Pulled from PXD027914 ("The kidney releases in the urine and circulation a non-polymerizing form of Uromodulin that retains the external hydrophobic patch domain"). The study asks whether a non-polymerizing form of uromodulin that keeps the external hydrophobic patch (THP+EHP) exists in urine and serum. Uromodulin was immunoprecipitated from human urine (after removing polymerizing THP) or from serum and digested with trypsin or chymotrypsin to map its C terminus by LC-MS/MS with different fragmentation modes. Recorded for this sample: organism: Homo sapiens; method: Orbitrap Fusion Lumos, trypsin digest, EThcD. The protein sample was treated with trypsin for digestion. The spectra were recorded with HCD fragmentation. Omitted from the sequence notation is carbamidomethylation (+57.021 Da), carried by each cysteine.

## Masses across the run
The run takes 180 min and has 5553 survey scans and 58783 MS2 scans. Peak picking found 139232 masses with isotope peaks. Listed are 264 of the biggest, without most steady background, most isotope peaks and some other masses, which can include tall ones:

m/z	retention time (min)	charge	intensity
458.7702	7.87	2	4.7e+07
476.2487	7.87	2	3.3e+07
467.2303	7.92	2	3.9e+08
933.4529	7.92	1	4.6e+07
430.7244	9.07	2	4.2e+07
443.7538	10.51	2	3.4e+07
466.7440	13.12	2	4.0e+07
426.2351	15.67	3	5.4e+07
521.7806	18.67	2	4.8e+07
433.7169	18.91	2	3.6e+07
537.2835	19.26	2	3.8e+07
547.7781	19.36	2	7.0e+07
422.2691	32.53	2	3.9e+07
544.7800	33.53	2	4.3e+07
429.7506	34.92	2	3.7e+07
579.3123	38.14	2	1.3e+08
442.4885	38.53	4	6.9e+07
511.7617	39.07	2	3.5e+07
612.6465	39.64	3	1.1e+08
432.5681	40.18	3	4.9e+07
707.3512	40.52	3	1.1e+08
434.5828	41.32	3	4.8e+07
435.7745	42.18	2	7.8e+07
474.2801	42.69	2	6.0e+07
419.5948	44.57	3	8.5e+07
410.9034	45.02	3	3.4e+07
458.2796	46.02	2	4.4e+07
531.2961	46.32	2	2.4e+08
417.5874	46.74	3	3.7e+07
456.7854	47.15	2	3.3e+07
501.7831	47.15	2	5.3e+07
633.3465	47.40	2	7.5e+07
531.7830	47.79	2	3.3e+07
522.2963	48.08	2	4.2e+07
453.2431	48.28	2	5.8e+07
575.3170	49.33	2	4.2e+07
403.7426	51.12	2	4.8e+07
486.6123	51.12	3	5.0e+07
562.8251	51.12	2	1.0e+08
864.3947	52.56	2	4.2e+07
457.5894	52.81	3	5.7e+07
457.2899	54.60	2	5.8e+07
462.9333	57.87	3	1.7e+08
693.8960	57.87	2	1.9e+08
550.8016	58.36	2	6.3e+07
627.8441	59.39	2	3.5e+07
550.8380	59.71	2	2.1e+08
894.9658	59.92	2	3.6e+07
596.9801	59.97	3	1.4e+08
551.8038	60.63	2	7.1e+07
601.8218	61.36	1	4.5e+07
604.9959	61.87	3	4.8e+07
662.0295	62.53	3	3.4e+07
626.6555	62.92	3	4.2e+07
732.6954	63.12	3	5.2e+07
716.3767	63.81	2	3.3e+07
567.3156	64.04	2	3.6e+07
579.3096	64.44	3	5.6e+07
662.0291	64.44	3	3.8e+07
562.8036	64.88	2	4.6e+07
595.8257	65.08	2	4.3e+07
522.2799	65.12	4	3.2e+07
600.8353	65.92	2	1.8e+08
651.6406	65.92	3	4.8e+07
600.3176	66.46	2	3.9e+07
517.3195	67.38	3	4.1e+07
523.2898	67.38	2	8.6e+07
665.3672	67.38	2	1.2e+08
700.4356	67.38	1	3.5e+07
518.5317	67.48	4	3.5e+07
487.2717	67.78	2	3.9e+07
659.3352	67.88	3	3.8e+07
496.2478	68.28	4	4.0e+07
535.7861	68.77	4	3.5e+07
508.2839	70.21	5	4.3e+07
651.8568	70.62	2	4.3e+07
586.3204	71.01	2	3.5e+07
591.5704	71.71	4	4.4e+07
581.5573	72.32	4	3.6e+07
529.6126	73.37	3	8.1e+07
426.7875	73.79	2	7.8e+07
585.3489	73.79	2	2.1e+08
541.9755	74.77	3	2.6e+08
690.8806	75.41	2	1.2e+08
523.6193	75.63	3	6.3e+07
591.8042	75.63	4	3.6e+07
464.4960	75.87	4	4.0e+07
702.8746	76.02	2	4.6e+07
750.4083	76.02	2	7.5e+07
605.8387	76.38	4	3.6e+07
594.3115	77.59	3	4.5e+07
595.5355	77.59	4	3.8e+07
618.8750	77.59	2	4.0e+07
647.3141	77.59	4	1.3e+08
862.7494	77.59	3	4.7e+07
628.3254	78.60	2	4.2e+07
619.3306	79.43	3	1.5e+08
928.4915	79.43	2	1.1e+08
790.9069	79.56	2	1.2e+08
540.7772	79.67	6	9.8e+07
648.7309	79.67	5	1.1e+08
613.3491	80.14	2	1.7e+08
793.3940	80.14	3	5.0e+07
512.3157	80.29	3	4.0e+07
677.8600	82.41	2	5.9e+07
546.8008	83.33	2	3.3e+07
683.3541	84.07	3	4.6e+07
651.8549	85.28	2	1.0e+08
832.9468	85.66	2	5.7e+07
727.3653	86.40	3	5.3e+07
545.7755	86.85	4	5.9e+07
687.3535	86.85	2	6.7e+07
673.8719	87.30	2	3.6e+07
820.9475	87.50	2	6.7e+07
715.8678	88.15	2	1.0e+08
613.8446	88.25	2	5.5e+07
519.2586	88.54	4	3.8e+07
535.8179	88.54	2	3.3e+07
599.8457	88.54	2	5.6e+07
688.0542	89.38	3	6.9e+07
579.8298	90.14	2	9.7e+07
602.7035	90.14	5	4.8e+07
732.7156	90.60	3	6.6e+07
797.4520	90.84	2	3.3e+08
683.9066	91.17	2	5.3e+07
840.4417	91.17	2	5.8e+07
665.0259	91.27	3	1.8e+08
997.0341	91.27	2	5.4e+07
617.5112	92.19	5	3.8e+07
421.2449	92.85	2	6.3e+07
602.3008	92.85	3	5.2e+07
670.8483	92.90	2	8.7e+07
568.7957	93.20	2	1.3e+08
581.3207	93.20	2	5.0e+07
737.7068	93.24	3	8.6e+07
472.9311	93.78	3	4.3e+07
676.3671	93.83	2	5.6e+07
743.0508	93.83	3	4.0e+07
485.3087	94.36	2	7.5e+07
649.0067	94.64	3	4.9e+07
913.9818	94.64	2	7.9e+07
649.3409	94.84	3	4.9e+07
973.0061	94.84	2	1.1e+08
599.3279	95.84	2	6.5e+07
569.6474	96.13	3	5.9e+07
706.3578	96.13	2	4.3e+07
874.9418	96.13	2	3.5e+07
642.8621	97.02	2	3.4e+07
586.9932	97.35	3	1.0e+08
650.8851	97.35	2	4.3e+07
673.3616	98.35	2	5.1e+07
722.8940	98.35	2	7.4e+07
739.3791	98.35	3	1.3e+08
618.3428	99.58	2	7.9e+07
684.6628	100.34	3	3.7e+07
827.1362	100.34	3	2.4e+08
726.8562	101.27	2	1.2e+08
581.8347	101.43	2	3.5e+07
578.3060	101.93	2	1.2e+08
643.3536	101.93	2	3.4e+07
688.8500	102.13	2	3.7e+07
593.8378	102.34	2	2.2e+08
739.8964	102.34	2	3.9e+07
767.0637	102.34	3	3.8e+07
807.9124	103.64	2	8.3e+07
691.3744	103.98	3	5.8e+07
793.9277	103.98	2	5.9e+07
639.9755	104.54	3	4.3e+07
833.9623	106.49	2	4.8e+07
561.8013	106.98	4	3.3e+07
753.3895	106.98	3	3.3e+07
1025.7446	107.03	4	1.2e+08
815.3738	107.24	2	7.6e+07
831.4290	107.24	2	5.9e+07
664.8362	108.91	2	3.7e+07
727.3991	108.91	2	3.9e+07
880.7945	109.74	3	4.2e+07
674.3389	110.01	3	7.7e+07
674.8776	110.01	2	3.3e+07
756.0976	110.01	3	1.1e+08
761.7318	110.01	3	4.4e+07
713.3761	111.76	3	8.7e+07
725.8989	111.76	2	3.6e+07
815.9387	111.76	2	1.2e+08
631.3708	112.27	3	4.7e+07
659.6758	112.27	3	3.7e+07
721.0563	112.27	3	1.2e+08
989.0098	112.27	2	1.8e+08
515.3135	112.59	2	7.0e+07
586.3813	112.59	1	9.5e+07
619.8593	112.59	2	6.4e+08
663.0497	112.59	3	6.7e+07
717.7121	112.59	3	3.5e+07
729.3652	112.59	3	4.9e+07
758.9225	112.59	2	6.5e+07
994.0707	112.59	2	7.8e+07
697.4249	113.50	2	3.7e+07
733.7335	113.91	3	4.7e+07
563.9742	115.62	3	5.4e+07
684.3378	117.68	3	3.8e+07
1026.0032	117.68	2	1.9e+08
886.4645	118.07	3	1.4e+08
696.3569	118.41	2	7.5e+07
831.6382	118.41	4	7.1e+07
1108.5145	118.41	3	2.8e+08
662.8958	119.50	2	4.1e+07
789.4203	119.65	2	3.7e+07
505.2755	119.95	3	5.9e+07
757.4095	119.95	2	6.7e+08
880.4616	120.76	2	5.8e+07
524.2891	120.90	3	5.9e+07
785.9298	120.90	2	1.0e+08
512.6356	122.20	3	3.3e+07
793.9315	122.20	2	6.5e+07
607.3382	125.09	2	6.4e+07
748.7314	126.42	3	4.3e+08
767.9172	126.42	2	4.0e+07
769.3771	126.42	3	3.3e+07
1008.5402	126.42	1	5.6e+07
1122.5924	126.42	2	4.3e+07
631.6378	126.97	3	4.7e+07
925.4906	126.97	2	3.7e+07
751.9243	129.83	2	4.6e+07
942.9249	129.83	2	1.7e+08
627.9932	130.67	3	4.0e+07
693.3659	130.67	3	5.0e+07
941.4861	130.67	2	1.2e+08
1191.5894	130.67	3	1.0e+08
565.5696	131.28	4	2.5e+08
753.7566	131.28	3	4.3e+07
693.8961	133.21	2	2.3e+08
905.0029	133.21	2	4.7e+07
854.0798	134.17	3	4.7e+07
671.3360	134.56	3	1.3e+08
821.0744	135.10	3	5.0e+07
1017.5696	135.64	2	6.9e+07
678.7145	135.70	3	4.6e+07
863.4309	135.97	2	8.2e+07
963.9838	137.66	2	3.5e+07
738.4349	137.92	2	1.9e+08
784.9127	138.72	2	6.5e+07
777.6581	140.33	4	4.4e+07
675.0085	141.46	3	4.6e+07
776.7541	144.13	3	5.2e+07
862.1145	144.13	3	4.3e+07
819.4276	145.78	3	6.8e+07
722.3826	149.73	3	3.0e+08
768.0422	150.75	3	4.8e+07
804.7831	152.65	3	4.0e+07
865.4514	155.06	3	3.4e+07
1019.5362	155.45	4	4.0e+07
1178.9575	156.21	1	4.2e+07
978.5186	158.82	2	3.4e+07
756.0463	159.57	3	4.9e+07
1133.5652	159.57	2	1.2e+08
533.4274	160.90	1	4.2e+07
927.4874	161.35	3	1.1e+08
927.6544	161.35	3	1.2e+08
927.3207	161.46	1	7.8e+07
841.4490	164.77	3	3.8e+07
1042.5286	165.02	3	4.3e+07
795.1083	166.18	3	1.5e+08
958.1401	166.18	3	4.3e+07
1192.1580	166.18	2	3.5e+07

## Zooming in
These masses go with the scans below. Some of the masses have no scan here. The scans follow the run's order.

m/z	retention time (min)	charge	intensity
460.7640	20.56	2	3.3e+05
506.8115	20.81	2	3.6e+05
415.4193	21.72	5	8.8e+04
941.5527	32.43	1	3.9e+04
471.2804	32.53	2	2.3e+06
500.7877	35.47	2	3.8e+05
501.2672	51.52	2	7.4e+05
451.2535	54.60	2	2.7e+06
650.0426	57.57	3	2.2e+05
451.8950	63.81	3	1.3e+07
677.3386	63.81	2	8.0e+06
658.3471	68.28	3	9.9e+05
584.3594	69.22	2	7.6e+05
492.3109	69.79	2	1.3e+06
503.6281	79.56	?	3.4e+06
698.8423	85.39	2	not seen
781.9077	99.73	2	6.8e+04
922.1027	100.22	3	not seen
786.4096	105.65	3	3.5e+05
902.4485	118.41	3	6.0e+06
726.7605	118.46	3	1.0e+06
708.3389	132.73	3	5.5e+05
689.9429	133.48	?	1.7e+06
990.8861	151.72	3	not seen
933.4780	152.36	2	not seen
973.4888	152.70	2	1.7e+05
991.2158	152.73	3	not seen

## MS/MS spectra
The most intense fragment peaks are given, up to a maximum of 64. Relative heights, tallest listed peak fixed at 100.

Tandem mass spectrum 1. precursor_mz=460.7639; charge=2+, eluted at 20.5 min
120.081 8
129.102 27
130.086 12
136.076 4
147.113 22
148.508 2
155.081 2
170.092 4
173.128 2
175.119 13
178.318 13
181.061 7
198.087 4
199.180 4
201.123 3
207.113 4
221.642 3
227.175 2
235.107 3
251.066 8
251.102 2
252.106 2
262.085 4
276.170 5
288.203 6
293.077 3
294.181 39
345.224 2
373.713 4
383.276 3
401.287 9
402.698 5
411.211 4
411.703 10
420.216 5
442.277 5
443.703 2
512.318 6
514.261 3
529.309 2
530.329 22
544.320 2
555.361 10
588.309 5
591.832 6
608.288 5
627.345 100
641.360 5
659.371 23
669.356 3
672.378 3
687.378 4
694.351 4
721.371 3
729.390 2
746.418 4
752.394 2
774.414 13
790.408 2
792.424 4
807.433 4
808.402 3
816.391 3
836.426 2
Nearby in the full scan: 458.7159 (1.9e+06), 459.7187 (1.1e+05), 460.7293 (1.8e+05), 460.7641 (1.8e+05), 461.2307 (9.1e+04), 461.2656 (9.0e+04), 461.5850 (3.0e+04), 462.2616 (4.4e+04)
Peaks accounted for: {"y1+ +K": 147.113, "y2+ +F": 294.181, "y5+ +RED": 694.351, "y6+ +L": 807.433, "b2+ +LL": 227.175, "b3+ +R": 383.276, "b4+ +E": 512.318, "b5+ +D": 627.345, "b6+ +F": 774.414, "y1-H2O+": 129.102, "y1-NH3+": 130.086, "y2-H2O+": 276.170, "y6-NH3+": 790.408, "a2+": 199.180, "a6+": 746.418, "int(LRED)": 514.261, "immonium F": 120.081}
Proposed peptides:
- LLREDFK, probability 0.99

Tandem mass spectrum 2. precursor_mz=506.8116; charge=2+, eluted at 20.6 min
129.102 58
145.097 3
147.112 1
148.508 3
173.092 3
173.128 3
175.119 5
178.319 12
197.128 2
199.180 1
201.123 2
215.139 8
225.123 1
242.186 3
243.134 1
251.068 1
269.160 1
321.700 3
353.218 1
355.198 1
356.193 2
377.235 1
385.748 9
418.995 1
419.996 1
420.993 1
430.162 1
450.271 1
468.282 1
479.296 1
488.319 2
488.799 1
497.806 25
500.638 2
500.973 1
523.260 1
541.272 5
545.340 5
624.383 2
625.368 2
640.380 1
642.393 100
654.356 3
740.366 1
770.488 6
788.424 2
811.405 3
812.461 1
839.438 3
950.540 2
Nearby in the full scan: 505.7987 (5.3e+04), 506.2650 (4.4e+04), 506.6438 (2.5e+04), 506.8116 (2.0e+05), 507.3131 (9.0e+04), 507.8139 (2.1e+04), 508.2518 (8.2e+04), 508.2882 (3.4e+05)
Peaks accounted for: {"y1+ +R": 175.119, "y4+ +TVI": 488.319, "y5+ +G": 545.340, "y6+ +P": 642.393, "y6++": 321.700, "y7+ +K": 770.488, "y7++": 385.748, "b2+ +EL": 243.134, "b4+ +KP": 468.282, "y6-H2O+": 624.383, "y6-NH3+": 625.368, "y7-NH3++": 377.235, "b2-H2O+": 225.123, "b3-H2O+": 353.218, "b4-H2O+": 450.271, "a2+": 215.139, "prec-H2O++": 497.806, "int(TV-CO)": 173.128, "int(TV)": 201.123, "int(LK)": 242.186, "int(PGTV)": 355.198}
Proposed peptides:
- ELKPGTVIR, probability 0.95

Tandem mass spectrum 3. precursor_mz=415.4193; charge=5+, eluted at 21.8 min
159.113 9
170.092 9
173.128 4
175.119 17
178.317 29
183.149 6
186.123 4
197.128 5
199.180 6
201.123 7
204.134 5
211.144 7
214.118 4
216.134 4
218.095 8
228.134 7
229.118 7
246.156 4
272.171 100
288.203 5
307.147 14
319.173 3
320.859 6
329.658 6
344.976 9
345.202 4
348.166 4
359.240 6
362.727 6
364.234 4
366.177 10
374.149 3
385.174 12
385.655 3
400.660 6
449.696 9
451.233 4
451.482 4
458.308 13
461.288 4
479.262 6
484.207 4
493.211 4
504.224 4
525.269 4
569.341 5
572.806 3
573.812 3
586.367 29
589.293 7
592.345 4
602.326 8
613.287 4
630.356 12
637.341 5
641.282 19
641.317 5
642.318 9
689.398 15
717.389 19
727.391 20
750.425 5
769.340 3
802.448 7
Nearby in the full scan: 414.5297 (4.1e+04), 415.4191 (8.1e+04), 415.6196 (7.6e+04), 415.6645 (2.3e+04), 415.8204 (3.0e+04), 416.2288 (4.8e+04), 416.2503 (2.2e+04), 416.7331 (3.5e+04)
Peaks accounted for: {"y1+ +R": 175.119, "y2+ +P": 272.171, "y5+ +HLD": 637.341, "y5++": 319.173, "y6+ +I": 750.425, "y8+++ +PL": 320.859, "b4+": 504.224, "b5+ +H": 641.282, "b6+ +Q": 769.340, "b6++": 385.174, "b7++ +E": 449.696, "b8++ +S": 493.211, "b13+++": 525.269, "b8-H2O++": 484.207, "a5+": 613.287, "int(LIH)": 364.234, "int(HLD)": 366.177, "int(PLIH)": 461.288, "int(IHLD)": 479.262, "int(PLIHLD)": 689.398}
Proposed peptides:
- MRESHQESKPLIHLDPR, probability 0.99

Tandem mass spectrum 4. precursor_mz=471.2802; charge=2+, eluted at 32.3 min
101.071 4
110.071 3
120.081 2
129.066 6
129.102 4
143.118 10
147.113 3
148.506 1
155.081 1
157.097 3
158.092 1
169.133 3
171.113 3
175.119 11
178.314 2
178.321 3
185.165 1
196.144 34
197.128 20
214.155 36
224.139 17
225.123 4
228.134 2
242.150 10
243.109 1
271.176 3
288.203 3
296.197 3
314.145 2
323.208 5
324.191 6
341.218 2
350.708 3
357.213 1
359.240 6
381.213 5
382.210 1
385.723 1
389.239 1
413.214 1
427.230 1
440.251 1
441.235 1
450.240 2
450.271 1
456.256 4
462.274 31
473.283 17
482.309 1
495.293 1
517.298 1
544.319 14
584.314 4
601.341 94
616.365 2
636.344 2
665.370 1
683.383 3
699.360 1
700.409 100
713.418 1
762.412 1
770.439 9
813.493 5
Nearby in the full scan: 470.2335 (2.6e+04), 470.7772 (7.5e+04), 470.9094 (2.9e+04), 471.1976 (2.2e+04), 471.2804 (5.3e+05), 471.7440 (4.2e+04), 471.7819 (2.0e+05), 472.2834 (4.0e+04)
Peaks accounted for: {"y1+ +R": 175.119, "y2+ +L": 288.203, "y3+ +A": 359.240, "y4+ +N": 473.283, "y5+ +A": 544.319, "y6+ +G": 601.341, "y7+ +V": 700.409, "y7++": 350.708, "y8+ +I": 813.493, "b2+ +QI": 242.150, "b3+ +V": 341.218, "y1-NH3+": 158.092, "y2-NH3+": 271.176, "y4-NH3+": 456.256, "y6-NH3+": 584.314, "y7-NH3+": 683.383, "b2-H2O+": 224.139, "b2-NH3+": 225.123, "b3-H2O+": 323.208, "b3-NH3+": 324.191, "b4-NH3+": 381.213, "b7-H2O+": 636.344, "a1+": 101.071, "a2+": 214.155, "prec-H2O++": 462.274, "int(GA)": 129.066, "int(VG-CO)": 129.102, "int(VG)": 157.097, "int(GAN)": 243.109, "int(GANA)": 314.145}
Proposed peptides:
- QIVGANALR, probability 0.99
Further peaks fit a co-eluting peptide: AVGPVQIEK (2+), giving y1+ 147.113, b2+ 171.113, b3+ 228.134, y3+ 389.239, y4+ 517.298, y5+ 616.365, y6+ 713.418, y7+ 770.439

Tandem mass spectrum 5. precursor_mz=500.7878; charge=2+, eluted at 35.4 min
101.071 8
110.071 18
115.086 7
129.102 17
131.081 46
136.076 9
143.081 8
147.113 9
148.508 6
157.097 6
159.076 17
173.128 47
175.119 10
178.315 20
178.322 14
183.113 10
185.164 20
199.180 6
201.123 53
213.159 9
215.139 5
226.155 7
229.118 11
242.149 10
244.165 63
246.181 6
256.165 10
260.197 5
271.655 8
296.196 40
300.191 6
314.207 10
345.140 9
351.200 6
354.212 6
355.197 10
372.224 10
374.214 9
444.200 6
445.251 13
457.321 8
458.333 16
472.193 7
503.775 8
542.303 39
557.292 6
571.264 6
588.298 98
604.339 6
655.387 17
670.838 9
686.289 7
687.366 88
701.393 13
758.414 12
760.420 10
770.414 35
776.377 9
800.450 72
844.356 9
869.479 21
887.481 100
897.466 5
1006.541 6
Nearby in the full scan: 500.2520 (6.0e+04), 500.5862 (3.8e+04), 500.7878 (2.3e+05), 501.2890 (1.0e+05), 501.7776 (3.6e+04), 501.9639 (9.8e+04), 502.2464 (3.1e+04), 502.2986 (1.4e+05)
Peaks accounted for: {"y1+ +K": 147.113, "y2+ +P": 244.165, "y3+ +Q": 372.224, "y5+ +SE": 588.298, "y6+ +V": 687.366, "y7+ +L": 800.450, "y8+ +S": 887.481, "b2+ +IS": 201.123, "b3+ +L": 314.207, "y1-H2O+": 129.102, "y2-H2O+": 226.155, "y3-H2O+": 354.212, "y3-NH3+": 355.197, "y8-H2O+": 869.479, "b2-H2O+": 183.113, "b3-H2O+": 296.196, "a2+": 173.128, "int(LV-CO)": 185.164, "int(LV)": 213.159, "int(SLV)": 300.191, "int(SEQ)": 345.140, "immonium Q": 101.071}
Proposed peptides:
- ISLVSEQPK, probability 0.99
Further peaks fit a co-eluting peptide: SAGYNHVDLPAAQR (3+), giving b2+ 159.076, y1+ 175.119, y3+ 374.214, y4+ 445.251, y5+ 542.303, y6+ 655.387, y7+ 770.414, b8+ 844.356, y9+ 1006.541

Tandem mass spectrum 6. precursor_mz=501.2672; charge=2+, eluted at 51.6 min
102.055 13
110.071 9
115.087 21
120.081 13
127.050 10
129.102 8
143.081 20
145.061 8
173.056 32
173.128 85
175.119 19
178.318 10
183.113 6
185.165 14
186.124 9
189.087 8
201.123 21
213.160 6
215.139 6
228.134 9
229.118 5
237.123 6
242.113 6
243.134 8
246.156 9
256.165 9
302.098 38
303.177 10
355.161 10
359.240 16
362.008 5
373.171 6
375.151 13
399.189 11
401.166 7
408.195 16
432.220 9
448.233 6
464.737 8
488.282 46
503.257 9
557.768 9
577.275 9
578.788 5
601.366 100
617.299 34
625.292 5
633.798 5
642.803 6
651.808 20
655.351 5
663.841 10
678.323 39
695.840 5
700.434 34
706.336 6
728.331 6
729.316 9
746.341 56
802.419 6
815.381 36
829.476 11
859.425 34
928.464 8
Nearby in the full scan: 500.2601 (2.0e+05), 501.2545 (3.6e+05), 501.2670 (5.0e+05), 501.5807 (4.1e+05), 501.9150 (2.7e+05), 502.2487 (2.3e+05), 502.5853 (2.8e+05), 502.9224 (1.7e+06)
Peaks accounted for: {"y1+ +R": 175.119, "y2+ +A": 246.156, "y3+ +L": 359.240, "y4+ +E": 488.282, "y5+ +I": 601.366, "y6+ +V": 700.434, "y7+ +E": 829.476, "b2+ +GD": 173.056, "b3+ +E": 302.098, "b4+ +V": 401.166, "a2+": 145.061, "a4+": 373.171, "immonium E": 102.055}
Proposed peptides:
- GDEVIELAR, probability 0.99

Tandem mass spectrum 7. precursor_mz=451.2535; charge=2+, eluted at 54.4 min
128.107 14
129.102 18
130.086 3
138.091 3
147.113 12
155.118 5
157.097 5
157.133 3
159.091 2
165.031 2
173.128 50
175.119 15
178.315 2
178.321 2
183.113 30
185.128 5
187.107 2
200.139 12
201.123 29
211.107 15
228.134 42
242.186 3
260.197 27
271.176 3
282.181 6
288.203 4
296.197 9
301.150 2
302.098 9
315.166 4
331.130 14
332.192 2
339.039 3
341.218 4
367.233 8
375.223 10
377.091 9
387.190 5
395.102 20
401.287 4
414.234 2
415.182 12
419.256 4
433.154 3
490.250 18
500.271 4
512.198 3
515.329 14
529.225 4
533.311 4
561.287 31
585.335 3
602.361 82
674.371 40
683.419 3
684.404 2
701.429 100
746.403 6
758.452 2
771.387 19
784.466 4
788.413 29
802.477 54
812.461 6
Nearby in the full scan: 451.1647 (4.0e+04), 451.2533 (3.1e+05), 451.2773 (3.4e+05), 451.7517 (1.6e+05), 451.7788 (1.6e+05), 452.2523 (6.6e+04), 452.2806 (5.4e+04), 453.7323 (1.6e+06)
Peaks accounted for: {"y1+ +K": 147.113, "y2+ +L": 260.197, "y3+ +D": 375.223, "y4+ +D": 490.250, "y5+ +A": 561.287, "y6+ +L": 674.371, "y7+ +N": 788.413, "b2+ +LN": 228.134, "b3+ +L": 341.218, "y1-H2O+": 129.102, "y1-NH3+": 130.086, "y2-H2O+": 242.186, "y7-NH3+": 771.387, "b2-NH3+": 211.107, "a2+": 200.139, "int(ADD)": 302.098, "int(LADD)": 415.182}
Proposed peptides:
- LNLADDLK, probability 0.99

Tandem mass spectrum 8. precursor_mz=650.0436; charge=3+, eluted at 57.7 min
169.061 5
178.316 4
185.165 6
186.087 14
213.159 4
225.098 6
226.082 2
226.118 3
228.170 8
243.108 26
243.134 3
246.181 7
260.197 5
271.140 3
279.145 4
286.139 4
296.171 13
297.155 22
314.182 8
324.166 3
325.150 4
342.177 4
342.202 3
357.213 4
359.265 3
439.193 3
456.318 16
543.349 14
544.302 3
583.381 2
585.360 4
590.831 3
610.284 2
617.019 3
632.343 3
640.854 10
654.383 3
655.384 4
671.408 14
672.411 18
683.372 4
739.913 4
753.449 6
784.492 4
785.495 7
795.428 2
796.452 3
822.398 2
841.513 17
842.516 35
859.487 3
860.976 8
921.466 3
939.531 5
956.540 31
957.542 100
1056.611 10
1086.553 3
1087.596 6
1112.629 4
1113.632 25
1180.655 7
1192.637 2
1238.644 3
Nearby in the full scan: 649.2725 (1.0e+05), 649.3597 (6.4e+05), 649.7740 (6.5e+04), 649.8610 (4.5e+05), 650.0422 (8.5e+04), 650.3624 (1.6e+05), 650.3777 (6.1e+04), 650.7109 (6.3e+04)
Peaks accounted for: {"y2+ +KI": 260.197, "y3+ +V": 359.265, "y5+ +PE": 585.360, "y7+ +PA": 753.449, "y11+": 1180.655, "y11++": 590.831, "y13++ +AN": 683.372, "y14++ +I": 739.913, "y15++ +L": 796.452, "y16++ +E": 860.976, "y17+++ +K": 617.019, "b2+ +VK": 228.170, "b3+ +E": 357.213, "b5+ +LI": 583.381, "b15++": 795.428}
Proposed peptides:
- VKELIANPSDKPAPEVKI, probability 0.90
Further peaks fit a co-eluting peptide: ANGVDGLQSPIVK (2+), giving b2+ 186.087, b3+ 243.108, y2+ 246.181, b4+ 342.177, y4+ 456.318, y5+ 543.349, y6+ 671.408, y7+ 784.492, y8+ 841.513, y9+ 956.540, y11+ 1112.629

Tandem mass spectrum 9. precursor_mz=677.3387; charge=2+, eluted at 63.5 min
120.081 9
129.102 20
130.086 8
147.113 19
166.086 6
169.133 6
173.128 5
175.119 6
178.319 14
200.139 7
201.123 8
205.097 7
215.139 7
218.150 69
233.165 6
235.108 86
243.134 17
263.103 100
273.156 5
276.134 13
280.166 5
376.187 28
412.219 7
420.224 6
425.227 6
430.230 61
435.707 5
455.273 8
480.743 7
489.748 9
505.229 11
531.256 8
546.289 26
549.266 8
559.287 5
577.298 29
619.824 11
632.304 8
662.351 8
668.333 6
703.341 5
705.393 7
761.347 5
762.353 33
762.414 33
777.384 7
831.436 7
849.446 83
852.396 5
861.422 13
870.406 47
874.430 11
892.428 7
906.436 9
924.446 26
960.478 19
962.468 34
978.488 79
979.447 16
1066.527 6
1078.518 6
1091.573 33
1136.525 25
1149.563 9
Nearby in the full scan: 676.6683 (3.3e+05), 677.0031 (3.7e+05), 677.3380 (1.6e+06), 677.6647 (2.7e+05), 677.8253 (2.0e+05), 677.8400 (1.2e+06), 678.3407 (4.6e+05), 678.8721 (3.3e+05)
Peaks accounted for: {"y1+ +K": 147.113, "y2+ +A": 218.150, "y4+ +PD": 430.230, "y5+ +F": 577.298, "y6+ +K": 705.393, "y7+ +G": 762.414, "y8+ +S": 849.446, "y8++": 425.227, "y9+ +E": 978.488, "y9++": 489.748, "y10+ +L": 1091.573, "y10++": 546.289, "y11++ +F": 619.824, "b2+ +DF": 263.103, "b3+ +L": 376.187, "b4+ +E": 505.229, "b7+ +SGK": 777.384, "b8+ +F": 924.446, "b10+ +PD": 1136.525, "y1-H2O+": 129.102, "y1-NH3+": 130.086, "y2-H2O+": 200.139, "y2-NH3+": 201.123, "y4-H2O+": 412.219, "y5-H2O+": 559.287, "y8-H2O+": 831.436, "y9-H2O+": 960.478, "y9-H2O++": 480.743, "b8-H2O+": 906.436, "a2+": 235.108, "prec-H2O++": 668.333, "int(LE-CO)": 215.139, "int(LE)": 243.134, "int(SGK)": 273.156, "int(SGKF)": 420.224, "immonium F": 120.081}
Proposed peptides:
- DFLESGKFPDAK, probability 0.99
Further peaks fit a co-eluting peptide: RGQIGENDPVTVSENAWR (3+), giving y1+ 175.119, b4+ 455.273, y6+ 762.353, y7+ 861.422, b8+ 870.406, y8+ 962.468, b10+ 1066.527

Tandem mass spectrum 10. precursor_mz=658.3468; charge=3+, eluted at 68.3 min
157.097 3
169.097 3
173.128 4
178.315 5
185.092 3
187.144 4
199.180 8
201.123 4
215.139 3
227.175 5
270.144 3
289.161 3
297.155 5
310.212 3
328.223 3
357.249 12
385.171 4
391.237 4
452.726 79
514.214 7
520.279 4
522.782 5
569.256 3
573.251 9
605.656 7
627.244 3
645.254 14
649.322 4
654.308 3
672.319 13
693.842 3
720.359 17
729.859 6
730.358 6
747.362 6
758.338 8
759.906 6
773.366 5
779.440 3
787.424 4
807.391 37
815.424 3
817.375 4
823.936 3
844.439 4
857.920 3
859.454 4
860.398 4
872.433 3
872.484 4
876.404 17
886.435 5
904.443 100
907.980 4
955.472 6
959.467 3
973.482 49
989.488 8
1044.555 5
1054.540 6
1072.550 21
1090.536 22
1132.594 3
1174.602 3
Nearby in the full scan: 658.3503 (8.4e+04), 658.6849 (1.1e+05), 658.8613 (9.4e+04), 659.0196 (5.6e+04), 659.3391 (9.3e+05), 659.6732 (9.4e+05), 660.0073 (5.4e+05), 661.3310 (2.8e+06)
Peaks accounted for: {"y3+ +PIK": 357.249, "y7+": 779.440, "y13++": 759.906, "y14++ +Q": 823.936, "y15++ +A": 859.454, "y16++ +P": 907.980, "y16+++": 605.656, "y14-NH3++": 815.424}
Proposed peptides:
- SAPAQFEVNLHHVADPIK, probability 0.80

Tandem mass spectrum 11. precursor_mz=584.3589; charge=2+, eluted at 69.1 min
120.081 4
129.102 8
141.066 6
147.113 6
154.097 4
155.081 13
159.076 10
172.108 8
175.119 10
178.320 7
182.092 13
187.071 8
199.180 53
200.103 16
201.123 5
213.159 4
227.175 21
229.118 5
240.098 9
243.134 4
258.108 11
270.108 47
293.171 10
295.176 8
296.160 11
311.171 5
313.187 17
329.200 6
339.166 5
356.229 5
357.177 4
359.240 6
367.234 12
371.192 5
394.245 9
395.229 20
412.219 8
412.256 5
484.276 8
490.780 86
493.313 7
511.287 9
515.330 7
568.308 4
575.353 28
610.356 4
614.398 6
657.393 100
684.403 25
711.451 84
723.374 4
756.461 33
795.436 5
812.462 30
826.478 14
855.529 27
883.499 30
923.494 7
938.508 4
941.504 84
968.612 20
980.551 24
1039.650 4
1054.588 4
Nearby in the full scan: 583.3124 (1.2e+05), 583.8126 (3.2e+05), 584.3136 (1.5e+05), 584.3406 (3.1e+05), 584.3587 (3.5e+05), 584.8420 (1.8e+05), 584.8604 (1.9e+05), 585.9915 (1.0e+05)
Peaks accounted for: {"y1+ +K": 147.113, "y7+": 657.393, "y7++": 329.200, "y8+ +V": 756.461, "y9+ +V": 855.529, "y10+ +I": 968.612, "y11+ +A": 1039.650, "b2+ +QA": 200.103, "b3+ +I": 313.187, "b4+ +V": 412.256, "y1-H2O+": 129.102, "b2-H2O+": 182.092, "b3-H2O+": 295.176, "b3-NH3+": 296.160, "b4-H2O+": 394.245, "b4-NH3+": 395.229, "b5-H2O+": 493.313, "a2+": 172.108, "prec-H2O++": 575.353, "int(PGSGL)": 412.219, "int(PGSGLV)": 511.287}
Proposed peptides:
- QAIVVPGSGLVK, probability 0.95
Further peaks fit a co-eluting peptide: LIEQVPELAR (2+), giving y1+ 175.119, b2+ 227.175, y3+ 359.240, b4+ 484.276, y6+ 684.403, y7+ 812.462, y8+ 941.504, y9+ 1054.588

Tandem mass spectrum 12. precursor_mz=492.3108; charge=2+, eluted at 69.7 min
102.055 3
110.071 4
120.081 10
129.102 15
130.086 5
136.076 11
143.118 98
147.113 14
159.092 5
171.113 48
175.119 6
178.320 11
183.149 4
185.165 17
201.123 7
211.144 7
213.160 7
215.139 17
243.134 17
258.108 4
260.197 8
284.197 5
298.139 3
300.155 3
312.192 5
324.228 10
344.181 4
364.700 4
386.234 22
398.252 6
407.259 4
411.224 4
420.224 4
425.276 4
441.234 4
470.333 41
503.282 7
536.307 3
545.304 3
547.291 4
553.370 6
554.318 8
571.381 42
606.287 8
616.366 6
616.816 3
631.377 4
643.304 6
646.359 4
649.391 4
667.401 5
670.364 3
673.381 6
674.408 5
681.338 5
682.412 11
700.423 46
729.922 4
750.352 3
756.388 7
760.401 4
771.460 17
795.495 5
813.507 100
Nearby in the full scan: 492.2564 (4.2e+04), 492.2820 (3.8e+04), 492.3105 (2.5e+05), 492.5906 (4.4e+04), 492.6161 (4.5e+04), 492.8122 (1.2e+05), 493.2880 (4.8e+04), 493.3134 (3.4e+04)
Peaks accounted for: {"y1+ +K": 147.113, "y2+ +L": 260.197, "y4+ +PL": 470.333, "y5+ +T": 571.381, "y6+ +E": 700.423, "y7+ +L": 813.507, "y7++": 407.259, "b2+ +AV": 171.113, "b3+ +L": 284.197, "y1-H2O+": 129.102, "y1-NH3+": 130.086, "y5-H2O+": 553.370, "y6-H2O+": 682.412, "y7-H2O+": 795.495, "y7-H2O++": 398.252, "a2+": 143.118, "int(PL-CO)": 183.149, "int(VL-CO)": 185.165, "int(PL)": 211.144, "int(VL)": 213.160, "int(LE-CO)": 215.139, "int(LE)": 243.134, "int(TPL)": 312.192, "int(PLL)": 324.228, "int(LET)": 344.181, "int(TPLL)": 425.276, "int(LETP)": 441.234, "immonium E": 102.055}
Proposed peptides:
- AVLETPLLK, probability 0.99

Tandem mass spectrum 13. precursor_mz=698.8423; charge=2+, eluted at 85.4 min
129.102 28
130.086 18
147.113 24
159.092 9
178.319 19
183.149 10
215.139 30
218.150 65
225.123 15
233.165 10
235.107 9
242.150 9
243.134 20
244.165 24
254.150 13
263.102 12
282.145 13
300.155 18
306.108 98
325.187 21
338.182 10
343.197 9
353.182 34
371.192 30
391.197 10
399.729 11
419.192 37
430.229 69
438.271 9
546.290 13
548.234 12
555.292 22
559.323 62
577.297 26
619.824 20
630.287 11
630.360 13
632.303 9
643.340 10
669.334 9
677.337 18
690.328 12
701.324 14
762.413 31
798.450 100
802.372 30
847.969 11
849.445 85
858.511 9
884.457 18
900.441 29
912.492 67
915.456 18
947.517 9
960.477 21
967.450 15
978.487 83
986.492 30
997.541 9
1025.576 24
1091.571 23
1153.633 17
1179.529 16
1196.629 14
Compared with scan 9, the neutral mass is about 43.01 Da heavier. The peaks in common include that scan's y4+, y5+, y7+, y8+, y9+, y10+, y10++ and y11++. Shifted by that mass: scan 9's b2+ to 306.108, b3+ to 419.192, b4+ to 548.234, b8+ to 967.450, b10+ to 1179.529.
Peaks accounted for: {"y1+ +K": 147.113, "y2+ +A": 218.150, "y4+ +PD": 430.229, "y5+ +F": 577.297, "y7+ +GK": 762.413, "y8+ +S": 849.445, "y9+ +E": 978.487, "y10+ +L": 1091.571, "y10++": 546.290, "y11++ +F": 619.824, "b2+ +[+43.0058]-DF": 306.108, "b3+ +L": 419.192, "b4+ +E": 548.234, "b8+": 967.450, "b10+ +PD": 1179.529, "y1-H2O+": 129.102, "y1-NH3+": 130.086, "y9-H2O+": 960.477, "b7-H2O+": 802.372, "a3+": 391.197, "prec-NH3++": 690.328, "int(LE-CO)": 215.139, "int(LE-H2O)": 225.123, "int(LE)": 243.134}
Proposed peptides:
- [+43.0058]-DFLESGKFPDAK, probability 0.85

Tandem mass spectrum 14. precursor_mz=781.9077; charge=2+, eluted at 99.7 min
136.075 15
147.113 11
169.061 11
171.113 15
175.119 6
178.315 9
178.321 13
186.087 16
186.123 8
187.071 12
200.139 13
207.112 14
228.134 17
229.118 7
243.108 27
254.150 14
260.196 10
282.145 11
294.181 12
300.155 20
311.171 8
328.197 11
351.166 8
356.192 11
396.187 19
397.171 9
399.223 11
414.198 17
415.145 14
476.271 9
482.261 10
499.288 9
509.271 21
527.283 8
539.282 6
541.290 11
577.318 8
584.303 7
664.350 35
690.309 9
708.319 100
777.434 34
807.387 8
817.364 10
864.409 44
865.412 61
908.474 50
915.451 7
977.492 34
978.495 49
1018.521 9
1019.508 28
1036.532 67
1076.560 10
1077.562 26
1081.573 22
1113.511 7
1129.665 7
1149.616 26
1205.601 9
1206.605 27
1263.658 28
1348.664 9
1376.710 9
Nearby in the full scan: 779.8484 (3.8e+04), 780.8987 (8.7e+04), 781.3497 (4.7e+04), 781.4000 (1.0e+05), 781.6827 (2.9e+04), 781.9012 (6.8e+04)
Peaks accounted for: {"y1+ +K": 147.113, "y2+ +I": 260.196, "y4+ +SE": 476.271, "y5+ +T": 577.318, "y6+ +S": 664.350, "y7+ +I": 777.434, "y8+ +M": 908.474, "y9+ +Q": 1036.532, "y10+ +I": 1149.616, "y11+ +N": 1263.658, "b2+ +EG": 187.071, "b3+ +I": 300.155, "b4+ +N": 414.198, "b5+ +I": 527.283, "y9-H2O+": 1018.521, "y9-NH3+": 1019.508, "b2-H2O+": 169.061, "b3-H2O+": 282.145, "b4-H2O+": 396.187, "b4-NH3+": 397.171, "b5-H2O+": 509.271, "a5+": 499.288}
Proposed peptides:
- EGINIQMISTSEIK, probability 0.99
Further peaks fit a co-eluting peptide: GQGLEVIGVPSDDFK (2+), giving b2+ 186.087, b3+ 243.108, y2+ 294.181, b4+ 356.192, b6+ 584.303, y6+ 708.319, y7+ 807.387, y8+ 864.409, y9+ 977.492, y10+ 1076.560, y11+ 1205.601

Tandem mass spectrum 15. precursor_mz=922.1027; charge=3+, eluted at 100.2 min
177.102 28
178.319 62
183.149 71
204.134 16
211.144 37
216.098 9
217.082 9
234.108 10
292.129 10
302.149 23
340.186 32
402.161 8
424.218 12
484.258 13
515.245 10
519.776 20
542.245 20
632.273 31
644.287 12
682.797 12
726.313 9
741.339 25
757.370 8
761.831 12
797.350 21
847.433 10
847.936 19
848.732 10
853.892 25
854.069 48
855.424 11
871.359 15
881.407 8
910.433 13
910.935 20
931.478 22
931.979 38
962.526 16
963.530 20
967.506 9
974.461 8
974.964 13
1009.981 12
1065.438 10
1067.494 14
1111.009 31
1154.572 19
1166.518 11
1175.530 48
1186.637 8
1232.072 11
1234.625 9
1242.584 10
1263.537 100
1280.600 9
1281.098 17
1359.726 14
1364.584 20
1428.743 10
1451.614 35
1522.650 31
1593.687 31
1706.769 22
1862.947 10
Peaks accounted for: {"y2+ +GK": 204.134, "y4+ +GY": 424.218, "y8+": 871.359, "y10+ +GH": 1065.438, "y12+ +PT": 1263.537, "y12++": 632.273, "y13+ +T": 1364.584, "y13++": 682.797, "y14+ +S": 1451.614, "y14++": 726.313, "y15+ +A": 1522.650, "y15++": 761.831, "y16+ +A": 1593.687, "y16++": 797.350, "y17+ +L": 1706.769, "y17++": 853.892, "y18++ +I": 910.433, "y19++ +Q": 974.461, "y20++ +A": 1009.981, "y21++ +D": 1067.494, "y22++ +S": 1111.009, "y23++ +E": 1175.530, "y24++ +I": 1232.072, "y25++ +P": 1280.600, "y25+++": 854.069, "b3+ +GFP": 302.149, "y23-H2O++": 1166.518, "b11-NH3+": 1154.572, "a2+": 177.102, "int(PI-CO)": 183.149, "int(PI)": 211.144, "int(SAG)": 216.098, "int(ES)": 217.082, "int(AGY)": 292.129, "int(PIE)": 340.186, "int(SDAQ)": 402.161, "int(PIESD)": 542.245, "y18++ iso1": 910.935, "y19++ iso1": 974.964, "y25++ iso1": 1281.098}
Proposed peptides:
- GFPIESDAQILAASTPTGHCESAGYGK, probability 0.99

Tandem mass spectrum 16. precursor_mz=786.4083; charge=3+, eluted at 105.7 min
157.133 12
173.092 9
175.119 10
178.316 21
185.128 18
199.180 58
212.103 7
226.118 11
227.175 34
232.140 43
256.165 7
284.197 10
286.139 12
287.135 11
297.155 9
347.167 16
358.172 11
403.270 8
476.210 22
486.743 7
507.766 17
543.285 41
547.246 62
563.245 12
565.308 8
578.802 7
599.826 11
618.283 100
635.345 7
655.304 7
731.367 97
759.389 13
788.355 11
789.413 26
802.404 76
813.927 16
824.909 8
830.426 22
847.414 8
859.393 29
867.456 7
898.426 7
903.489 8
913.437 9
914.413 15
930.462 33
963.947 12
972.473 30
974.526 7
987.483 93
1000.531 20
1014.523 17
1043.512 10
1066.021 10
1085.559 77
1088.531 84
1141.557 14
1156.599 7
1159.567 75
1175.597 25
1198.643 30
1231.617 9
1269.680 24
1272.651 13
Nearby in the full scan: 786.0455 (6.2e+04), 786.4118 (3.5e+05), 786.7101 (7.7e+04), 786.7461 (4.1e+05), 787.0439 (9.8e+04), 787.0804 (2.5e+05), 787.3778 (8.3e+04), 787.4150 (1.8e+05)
Peaks accounted for: {"y1+ +R": 175.119, "y2+ +G": 232.140, "y3+ +D": 347.167, "y4+ +E": 476.210, "y5+ +A": 547.246, "y6+ +A": 618.283, "y7+ +L": 731.367, "y8+ +A": 802.404, "y9+ +Q": 930.462, "y10+ +G": 987.483, "y11+ +T": 1088.531, "y12+ +A": 1159.567, "y13+ +I": 1272.651, "y21++": 1066.021, "b2+ +LL": 227.175, "b3+ +G": 284.197, "b7+": 789.413, "b9+ +PQ": 1014.523, "b9++": 507.766, "b10+ +A": 1085.559, "b10++": 543.285, "b11+ +I": 1198.643, "b11++": 599.826, "b12+ +A": 1269.680, "b12++": 635.345, "b16++": 813.927, "y9-NH3+": 913.437, "y12-H2O+": 1141.557, "a2+": 199.180, "int(AI-CO)": 157.133, "int(AT)": 173.092, "int(AI)": 185.128, "int(PQ)": 226.118, "int(AIA)": 256.165, "int(TGQ)": 287.135, "int(PQA)": 297.155, "int(ATGQ)": 358.172}
Proposed peptides:
- LLGFDKDPQAIATGQALAAEDGR, probability 0.75
- LIGFDKDPQAIATGQALAAEDGR, probability 0.25
Mass alone cannot separate the I and L versions.

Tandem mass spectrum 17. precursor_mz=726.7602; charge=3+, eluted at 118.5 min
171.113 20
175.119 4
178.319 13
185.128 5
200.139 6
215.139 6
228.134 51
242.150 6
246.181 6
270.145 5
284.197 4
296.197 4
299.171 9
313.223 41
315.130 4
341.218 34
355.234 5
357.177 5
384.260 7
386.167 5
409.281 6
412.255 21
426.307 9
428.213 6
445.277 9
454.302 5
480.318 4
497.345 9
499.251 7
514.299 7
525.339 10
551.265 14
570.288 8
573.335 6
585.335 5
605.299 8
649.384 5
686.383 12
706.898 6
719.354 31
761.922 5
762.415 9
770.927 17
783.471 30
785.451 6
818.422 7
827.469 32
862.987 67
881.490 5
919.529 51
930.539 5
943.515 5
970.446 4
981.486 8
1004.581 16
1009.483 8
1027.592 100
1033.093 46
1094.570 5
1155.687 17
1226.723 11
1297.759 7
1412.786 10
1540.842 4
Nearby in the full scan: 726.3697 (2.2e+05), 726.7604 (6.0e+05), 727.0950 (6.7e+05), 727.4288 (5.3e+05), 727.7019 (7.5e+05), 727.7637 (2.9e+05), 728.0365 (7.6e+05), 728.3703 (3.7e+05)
Peaks accounted for: {"y2+ +VK": 246.181, "y4+ +AQ": 445.277, "y5+ +Q": 573.335, "y7+ +PL": 783.471, "y8+ +F": 930.539, "y9+ +P": 1027.592, "y9++": 514.299, "y10+ +K": 1155.687, "y11+ +A": 1226.723, "y12+ +A": 1297.759, "y12++": 649.384, "y13+ +D": 1412.786, "y13++": 706.898, "y14+ +Q": 1540.842, "y14++": 770.927, "y15++ +L": 827.469, "y16++ +A": 862.987, "y17++ +L": 919.529, "y19++ +GL": 1004.581, "y20++ +G": 1033.093, "b2+ +IG": 171.113, "b3+ +G": 228.134, "b4+ +L": 341.218, "b5+ +L": 454.302, "b6+ +A": 525.339, "y14-H2O++": 761.922, "y14-NH3++": 762.415, "a3+": 200.139, "a4+": 313.223, "a5+": 426.307, "a6+": 497.345, "int(LA)": 185.128, "int(LQ)": 242.150, "int(GLL)": 284.197, "int(AQV)": 299.171, "int(QDA)": 315.130, "int(GLLA)": 355.234, "int(LQD)": 357.177, "int(QDAA)": 386.167, "int(ALQD)": 428.213}
Proposed peptides:
- IGGLLALQDAAKPFPLQAQVK, probability 0.99
Further peaks fit a co-eluting peptide: EAVEATGATASVIYVPAPFCK (3+), giving y4+ 551.265, y6+ 719.354, y7+ 818.422, y8+ 981.486, y9+ 1094.570

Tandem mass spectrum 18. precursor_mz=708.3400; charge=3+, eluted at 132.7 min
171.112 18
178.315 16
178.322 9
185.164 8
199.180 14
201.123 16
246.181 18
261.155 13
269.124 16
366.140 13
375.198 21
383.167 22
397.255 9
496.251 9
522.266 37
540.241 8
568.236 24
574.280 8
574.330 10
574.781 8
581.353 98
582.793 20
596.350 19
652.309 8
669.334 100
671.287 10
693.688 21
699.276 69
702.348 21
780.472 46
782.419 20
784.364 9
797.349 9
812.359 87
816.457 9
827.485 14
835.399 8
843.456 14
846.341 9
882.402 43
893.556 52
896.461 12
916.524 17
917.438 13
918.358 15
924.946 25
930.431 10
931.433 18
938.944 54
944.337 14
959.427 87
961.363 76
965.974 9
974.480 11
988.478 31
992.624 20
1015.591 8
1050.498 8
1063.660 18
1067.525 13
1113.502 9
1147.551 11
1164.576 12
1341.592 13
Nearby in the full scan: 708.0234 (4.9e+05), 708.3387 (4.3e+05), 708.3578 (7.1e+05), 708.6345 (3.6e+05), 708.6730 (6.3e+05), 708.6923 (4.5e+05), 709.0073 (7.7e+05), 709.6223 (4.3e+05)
Peaks accounted for: {"y2+ +NK": 261.155, "y3+ +N": 375.198, "y4+ +F": 522.266, "y5+ +F": 669.334, "y6+ +I": 782.419, "y7+ +N": 896.461, "y9+ +GN": 1067.525, "y10+ +P": 1164.576, "y10++": 582.793, "b5+": 568.236, "b6+ +M": 699.276, "b7+ +I": 812.359, "b8+ +F": 959.427, "b10+ +PG": 1113.502, "b12+ +NN": 1341.592, "y5-NH3+": 652.309, "y9-NH3+": 1050.498, "y10-NH3+": 1147.551, "y10-NH3++": 574.280, "y16-H2O++": 938.944, "a2+": 201.123, "a5+": 540.241, "a7+": 784.364, "a8+": 931.433, "int(PGN)": 269.124, "int(PGNN)": 383.167, "int(PGNNI)": 496.251, "y10-NH3++ iso1": 574.781}
Proposed peptides:
- DLDSHMIFPGNNIFFNNK, probability 0.99

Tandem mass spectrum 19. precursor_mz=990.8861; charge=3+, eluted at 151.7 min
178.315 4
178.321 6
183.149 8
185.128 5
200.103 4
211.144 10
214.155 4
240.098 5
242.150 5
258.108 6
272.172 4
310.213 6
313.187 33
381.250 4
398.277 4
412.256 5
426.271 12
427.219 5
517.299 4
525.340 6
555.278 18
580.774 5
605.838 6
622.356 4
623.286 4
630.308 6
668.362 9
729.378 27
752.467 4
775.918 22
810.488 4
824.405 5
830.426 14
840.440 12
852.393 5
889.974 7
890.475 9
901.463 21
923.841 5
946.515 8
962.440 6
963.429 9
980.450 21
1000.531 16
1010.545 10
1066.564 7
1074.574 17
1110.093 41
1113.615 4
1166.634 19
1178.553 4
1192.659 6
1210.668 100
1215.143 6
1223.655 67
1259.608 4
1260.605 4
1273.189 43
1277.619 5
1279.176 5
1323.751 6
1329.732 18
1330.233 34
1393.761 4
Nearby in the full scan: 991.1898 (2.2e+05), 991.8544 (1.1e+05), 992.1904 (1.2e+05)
Peaks accounted for: {"y2+ +PR": 272.172, "y13++": 775.918, "y14++ +E": 840.440, "y15++ +V": 889.974, "y16++ +L": 946.515, "y17++ +Q": 1010.545, "y18++ +Q": 1074.574, "y19++ +A": 1110.093, "y20++ +L": 1166.634, "y21++ +N": 1223.655, "y22++ +V": 1273.189, "y23++ +L": 1329.732, "y24++ +Q": 1393.761, "b2+ +LA": 185.128, "b3+ +Q": 313.187, "b4+ +L": 426.271, "b5+ +V": 525.340, "b7+ +NL": 752.467, "y21-NH3++": 1215.143, "b6-NH3+": 622.356, "a4+": 398.277, "int(IP-CO)": 183.149, "int(AQ)": 200.103, "int(IP)": 211.144, "int(QL-CO)": 214.155, "int(EQ-H2O)": 240.098, "int(QL)": 242.150, "int(EQ)": 258.108, "int(AQLV)": 412.256, "y15++ iso1": 890.475, "y23++ iso1": 1330.233}
Proposed peptides:
- LAQLVNLAQQLVEPERGNEQLELIPR, probability 0.99
Further peaks fit a co-eluting peptide: FINTM[+15.9949]TQQPTVEQLIPLVATPDQELK (3+), giving y4+ 517.299, b5+ 623.286, y6+ 729.378, y7+ 830.426, b7+ 852.393, y8+ 901.463, b8+ 980.450, y9+ 1000.531, y10+ 1113.615, b10+ 1178.553, y11+ 1210.668, b11+ 1277.619, y12+ 1323.751

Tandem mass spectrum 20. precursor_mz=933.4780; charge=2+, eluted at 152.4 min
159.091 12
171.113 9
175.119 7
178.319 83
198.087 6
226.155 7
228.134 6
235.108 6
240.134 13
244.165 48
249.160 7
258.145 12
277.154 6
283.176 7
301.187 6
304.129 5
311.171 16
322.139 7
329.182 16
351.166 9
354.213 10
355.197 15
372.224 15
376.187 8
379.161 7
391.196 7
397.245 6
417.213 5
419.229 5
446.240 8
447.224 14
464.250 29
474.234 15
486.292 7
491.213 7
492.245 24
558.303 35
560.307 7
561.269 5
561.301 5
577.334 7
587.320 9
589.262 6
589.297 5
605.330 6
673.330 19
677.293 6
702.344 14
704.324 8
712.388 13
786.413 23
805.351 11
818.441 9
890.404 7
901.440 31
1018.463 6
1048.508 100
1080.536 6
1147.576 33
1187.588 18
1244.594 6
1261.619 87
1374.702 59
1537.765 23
Peaks accounted for: {"y2+ +PK": 244.165, "y3+ +Q": 372.224, "y4+ +W": 558.303, "y5+ +D": 673.330, "y6+ +L": 786.413, "y7+ +D": 901.440, "y8+ +F": 1048.508, "y9+ +V": 1147.576, "y10+ +N": 1261.619, "y11+ +L": 1374.702, "y12+ +Y": 1537.765, "b2+ +LG": 171.113, "b3+ +S": 258.145, "b4+ +A": 329.182, "b5+ +Y": 492.245, "b6+ +L": 605.330, "b8+ +NV": 818.441, "b10+ +FD": 1080.536, "y2-H2O+": 226.155, "y3-H2O+": 354.213, "y3-NH3+": 355.197, "y10-NH3+": 1244.594, "b3-H2O+": 240.134, "b4-H2O+": 311.171, "b5-H2O+": 474.234, "b6-H2O+": 587.320, "b7-NH3+": 702.344, "a4+": 301.187, "a5+": 464.250, "a6+": 577.334, "int(LN)": 228.134, "int(AY)": 235.108, "int(YL-CO)": 249.160, "int(YL)": 277.154, "int(SAY-H2O)": 304.129, "int(SAY)": 322.139, "int(FDL)": 376.187, "int(GSAY)": 379.161, "int(YLN)": 391.196, "int(FDLD)": 491.213, "immonium W": 159.091}
Proposed peptides:
- LGSAYLNVFDLDWQPK, probability 0.99

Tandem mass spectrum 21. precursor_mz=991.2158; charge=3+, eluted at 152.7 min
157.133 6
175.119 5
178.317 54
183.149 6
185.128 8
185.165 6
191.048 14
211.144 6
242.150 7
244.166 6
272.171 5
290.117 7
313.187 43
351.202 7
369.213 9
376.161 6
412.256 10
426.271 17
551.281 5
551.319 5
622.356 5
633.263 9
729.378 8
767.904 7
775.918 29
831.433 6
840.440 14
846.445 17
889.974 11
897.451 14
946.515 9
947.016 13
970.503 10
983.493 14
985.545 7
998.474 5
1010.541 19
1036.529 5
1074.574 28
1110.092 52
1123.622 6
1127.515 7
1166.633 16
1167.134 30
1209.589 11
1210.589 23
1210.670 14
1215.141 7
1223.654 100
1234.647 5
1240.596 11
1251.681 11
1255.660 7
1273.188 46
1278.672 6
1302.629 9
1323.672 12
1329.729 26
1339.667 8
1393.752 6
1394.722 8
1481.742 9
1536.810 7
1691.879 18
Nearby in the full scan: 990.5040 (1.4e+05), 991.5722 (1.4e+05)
Peaks accounted for: {"y1+ +R": 175.119, "y2+ +P": 272.171, "y13++": 775.918, "y14++ +E": 840.440, "y15++ +V": 889.974, "y16++ +L": 946.515, "y17++ +Q": 1010.541, "y18++ +Q": 1074.574, "y19++ +A": 1110.092, "y20++ +L": 1166.633, "y21++ +N": 1223.654, "y22++ +V": 1273.188, "y23++ +L": 1329.729, "y24++ +Q": 1393.752, "b2+ +LA": 185.128, "b3+ +Q": 313.187, "b4+ +L": 426.271, "y14-H2O++": 831.433, "y21-NH3++": 1215.141, "b6-NH3+": 622.356, "a2+": 157.133, "int(IP-CO)": 183.149, "int(IP)": 211.144, "int(QL)": 242.150, "int(AQLV)": 412.256, "y16++ iso1": 947.016, "y20++ iso1": 1167.134}
Proposed peptides:
- LAQLVNLAQQLVEPERGNEQLELIPR at M+1, probability 0.99

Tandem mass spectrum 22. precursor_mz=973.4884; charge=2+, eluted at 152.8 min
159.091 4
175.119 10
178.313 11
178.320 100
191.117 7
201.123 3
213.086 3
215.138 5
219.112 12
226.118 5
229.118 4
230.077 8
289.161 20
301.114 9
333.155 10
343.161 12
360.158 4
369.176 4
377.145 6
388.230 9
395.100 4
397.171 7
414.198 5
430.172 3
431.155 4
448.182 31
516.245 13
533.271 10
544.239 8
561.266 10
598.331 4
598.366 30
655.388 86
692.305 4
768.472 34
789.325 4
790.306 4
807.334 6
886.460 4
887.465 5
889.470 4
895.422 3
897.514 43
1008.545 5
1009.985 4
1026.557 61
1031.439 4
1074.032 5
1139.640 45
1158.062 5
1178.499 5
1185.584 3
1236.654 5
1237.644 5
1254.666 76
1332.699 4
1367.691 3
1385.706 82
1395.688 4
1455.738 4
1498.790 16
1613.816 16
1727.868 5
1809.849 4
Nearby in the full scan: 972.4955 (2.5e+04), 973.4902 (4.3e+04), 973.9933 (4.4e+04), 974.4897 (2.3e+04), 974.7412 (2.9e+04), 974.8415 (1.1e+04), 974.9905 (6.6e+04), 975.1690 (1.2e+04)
Peaks accounted for: {"y1+ +R": 175.119, "y2+ +N": 289.161, "y3+ +V": 388.230, "y5+ +PL": 598.366, "y6+ +G": 655.388, "y7+ +L": 768.472, "y8+ +E": 897.514, "y9+ +E": 1026.557, "y10+ +L": 1139.640, "y11+ +D": 1254.666, "y12+ +M": 1385.706, "y13+ +L": 1498.790, "y14+ +D": 1613.816, "y15+ +N": 1727.868, "b2+ +FA": 219.112, "b3+ +N": 333.155, "b4+ +D": 448.182, "b5+ +L": 561.266, "b6+ +M": 692.305, "b7+ +D": 807.334, "b10+ +LEE": 1178.499, "y9-H2O+": 1008.545, "y11-H2O+": 1236.654, "y11-NH3+": 1237.644, "y12-H2O+": 1367.691, "b4-H2O+": 430.172, "b4-NH3+": 431.155, "b5-NH3+": 544.239, "b7-H2O+": 789.325, "b7-NH3+": 790.306, "b9-H2O+": 1031.439, "a2+": 191.117, "a5+": 533.271, "int(DL-CO)": 201.123, "int(DL)": 229.118, "int(ND)": 230.077, "int(AND)": 301.114, "int(NDL)": 343.161, "int(DLM)": 360.158, "int(ANDL)": 414.198}
Proposed peptides:
- FANDLMDLEELGPLVNR, probability 0.99

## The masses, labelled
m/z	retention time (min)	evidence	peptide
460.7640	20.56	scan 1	LLREDFK
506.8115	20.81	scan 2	ELKPGTVIR
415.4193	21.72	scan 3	MRESHQESKPLIHLDPR
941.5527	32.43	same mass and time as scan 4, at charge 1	QIVGANALR
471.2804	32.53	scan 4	QIVGANALR
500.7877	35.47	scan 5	ISLVSEQPK
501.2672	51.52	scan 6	GDEVIELAR
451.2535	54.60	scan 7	LNLADDLK
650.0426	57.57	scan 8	VKELIANPSDKPAPEVKI
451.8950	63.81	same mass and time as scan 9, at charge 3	DFLESGKFPDAK
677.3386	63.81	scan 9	DFLESGKFPDAK
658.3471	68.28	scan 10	SAPAQFEVNLHHVADPIK (uncertain)
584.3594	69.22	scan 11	QAIVVPGSGLVK
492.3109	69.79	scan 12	AVLETPLLK
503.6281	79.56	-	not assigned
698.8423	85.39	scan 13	[+43.0058]-DFLESGKFPDAK
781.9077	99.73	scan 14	EGINIQMISTSEIK
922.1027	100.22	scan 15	GFPIESDAQILAASTPTGHCESAGYGK
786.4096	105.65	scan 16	LLGFDKDPQAIATGQALAAEDGR (I or L uncertain)
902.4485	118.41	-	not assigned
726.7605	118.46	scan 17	IGGLLALQDAAKPFPLQAQVK
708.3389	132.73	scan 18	DLDSHMIFPGNNIFFNNK
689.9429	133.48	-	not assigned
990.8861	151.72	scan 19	LAQLVNLAQQLVEPERGNEQLELIPR
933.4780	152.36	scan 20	LGSAYLNVFDLDWQPK
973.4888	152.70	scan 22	FANDLMDLEELGPLVNR
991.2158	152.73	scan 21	LAQLVNLAQQLVEPERGNEQLELIPR at M+1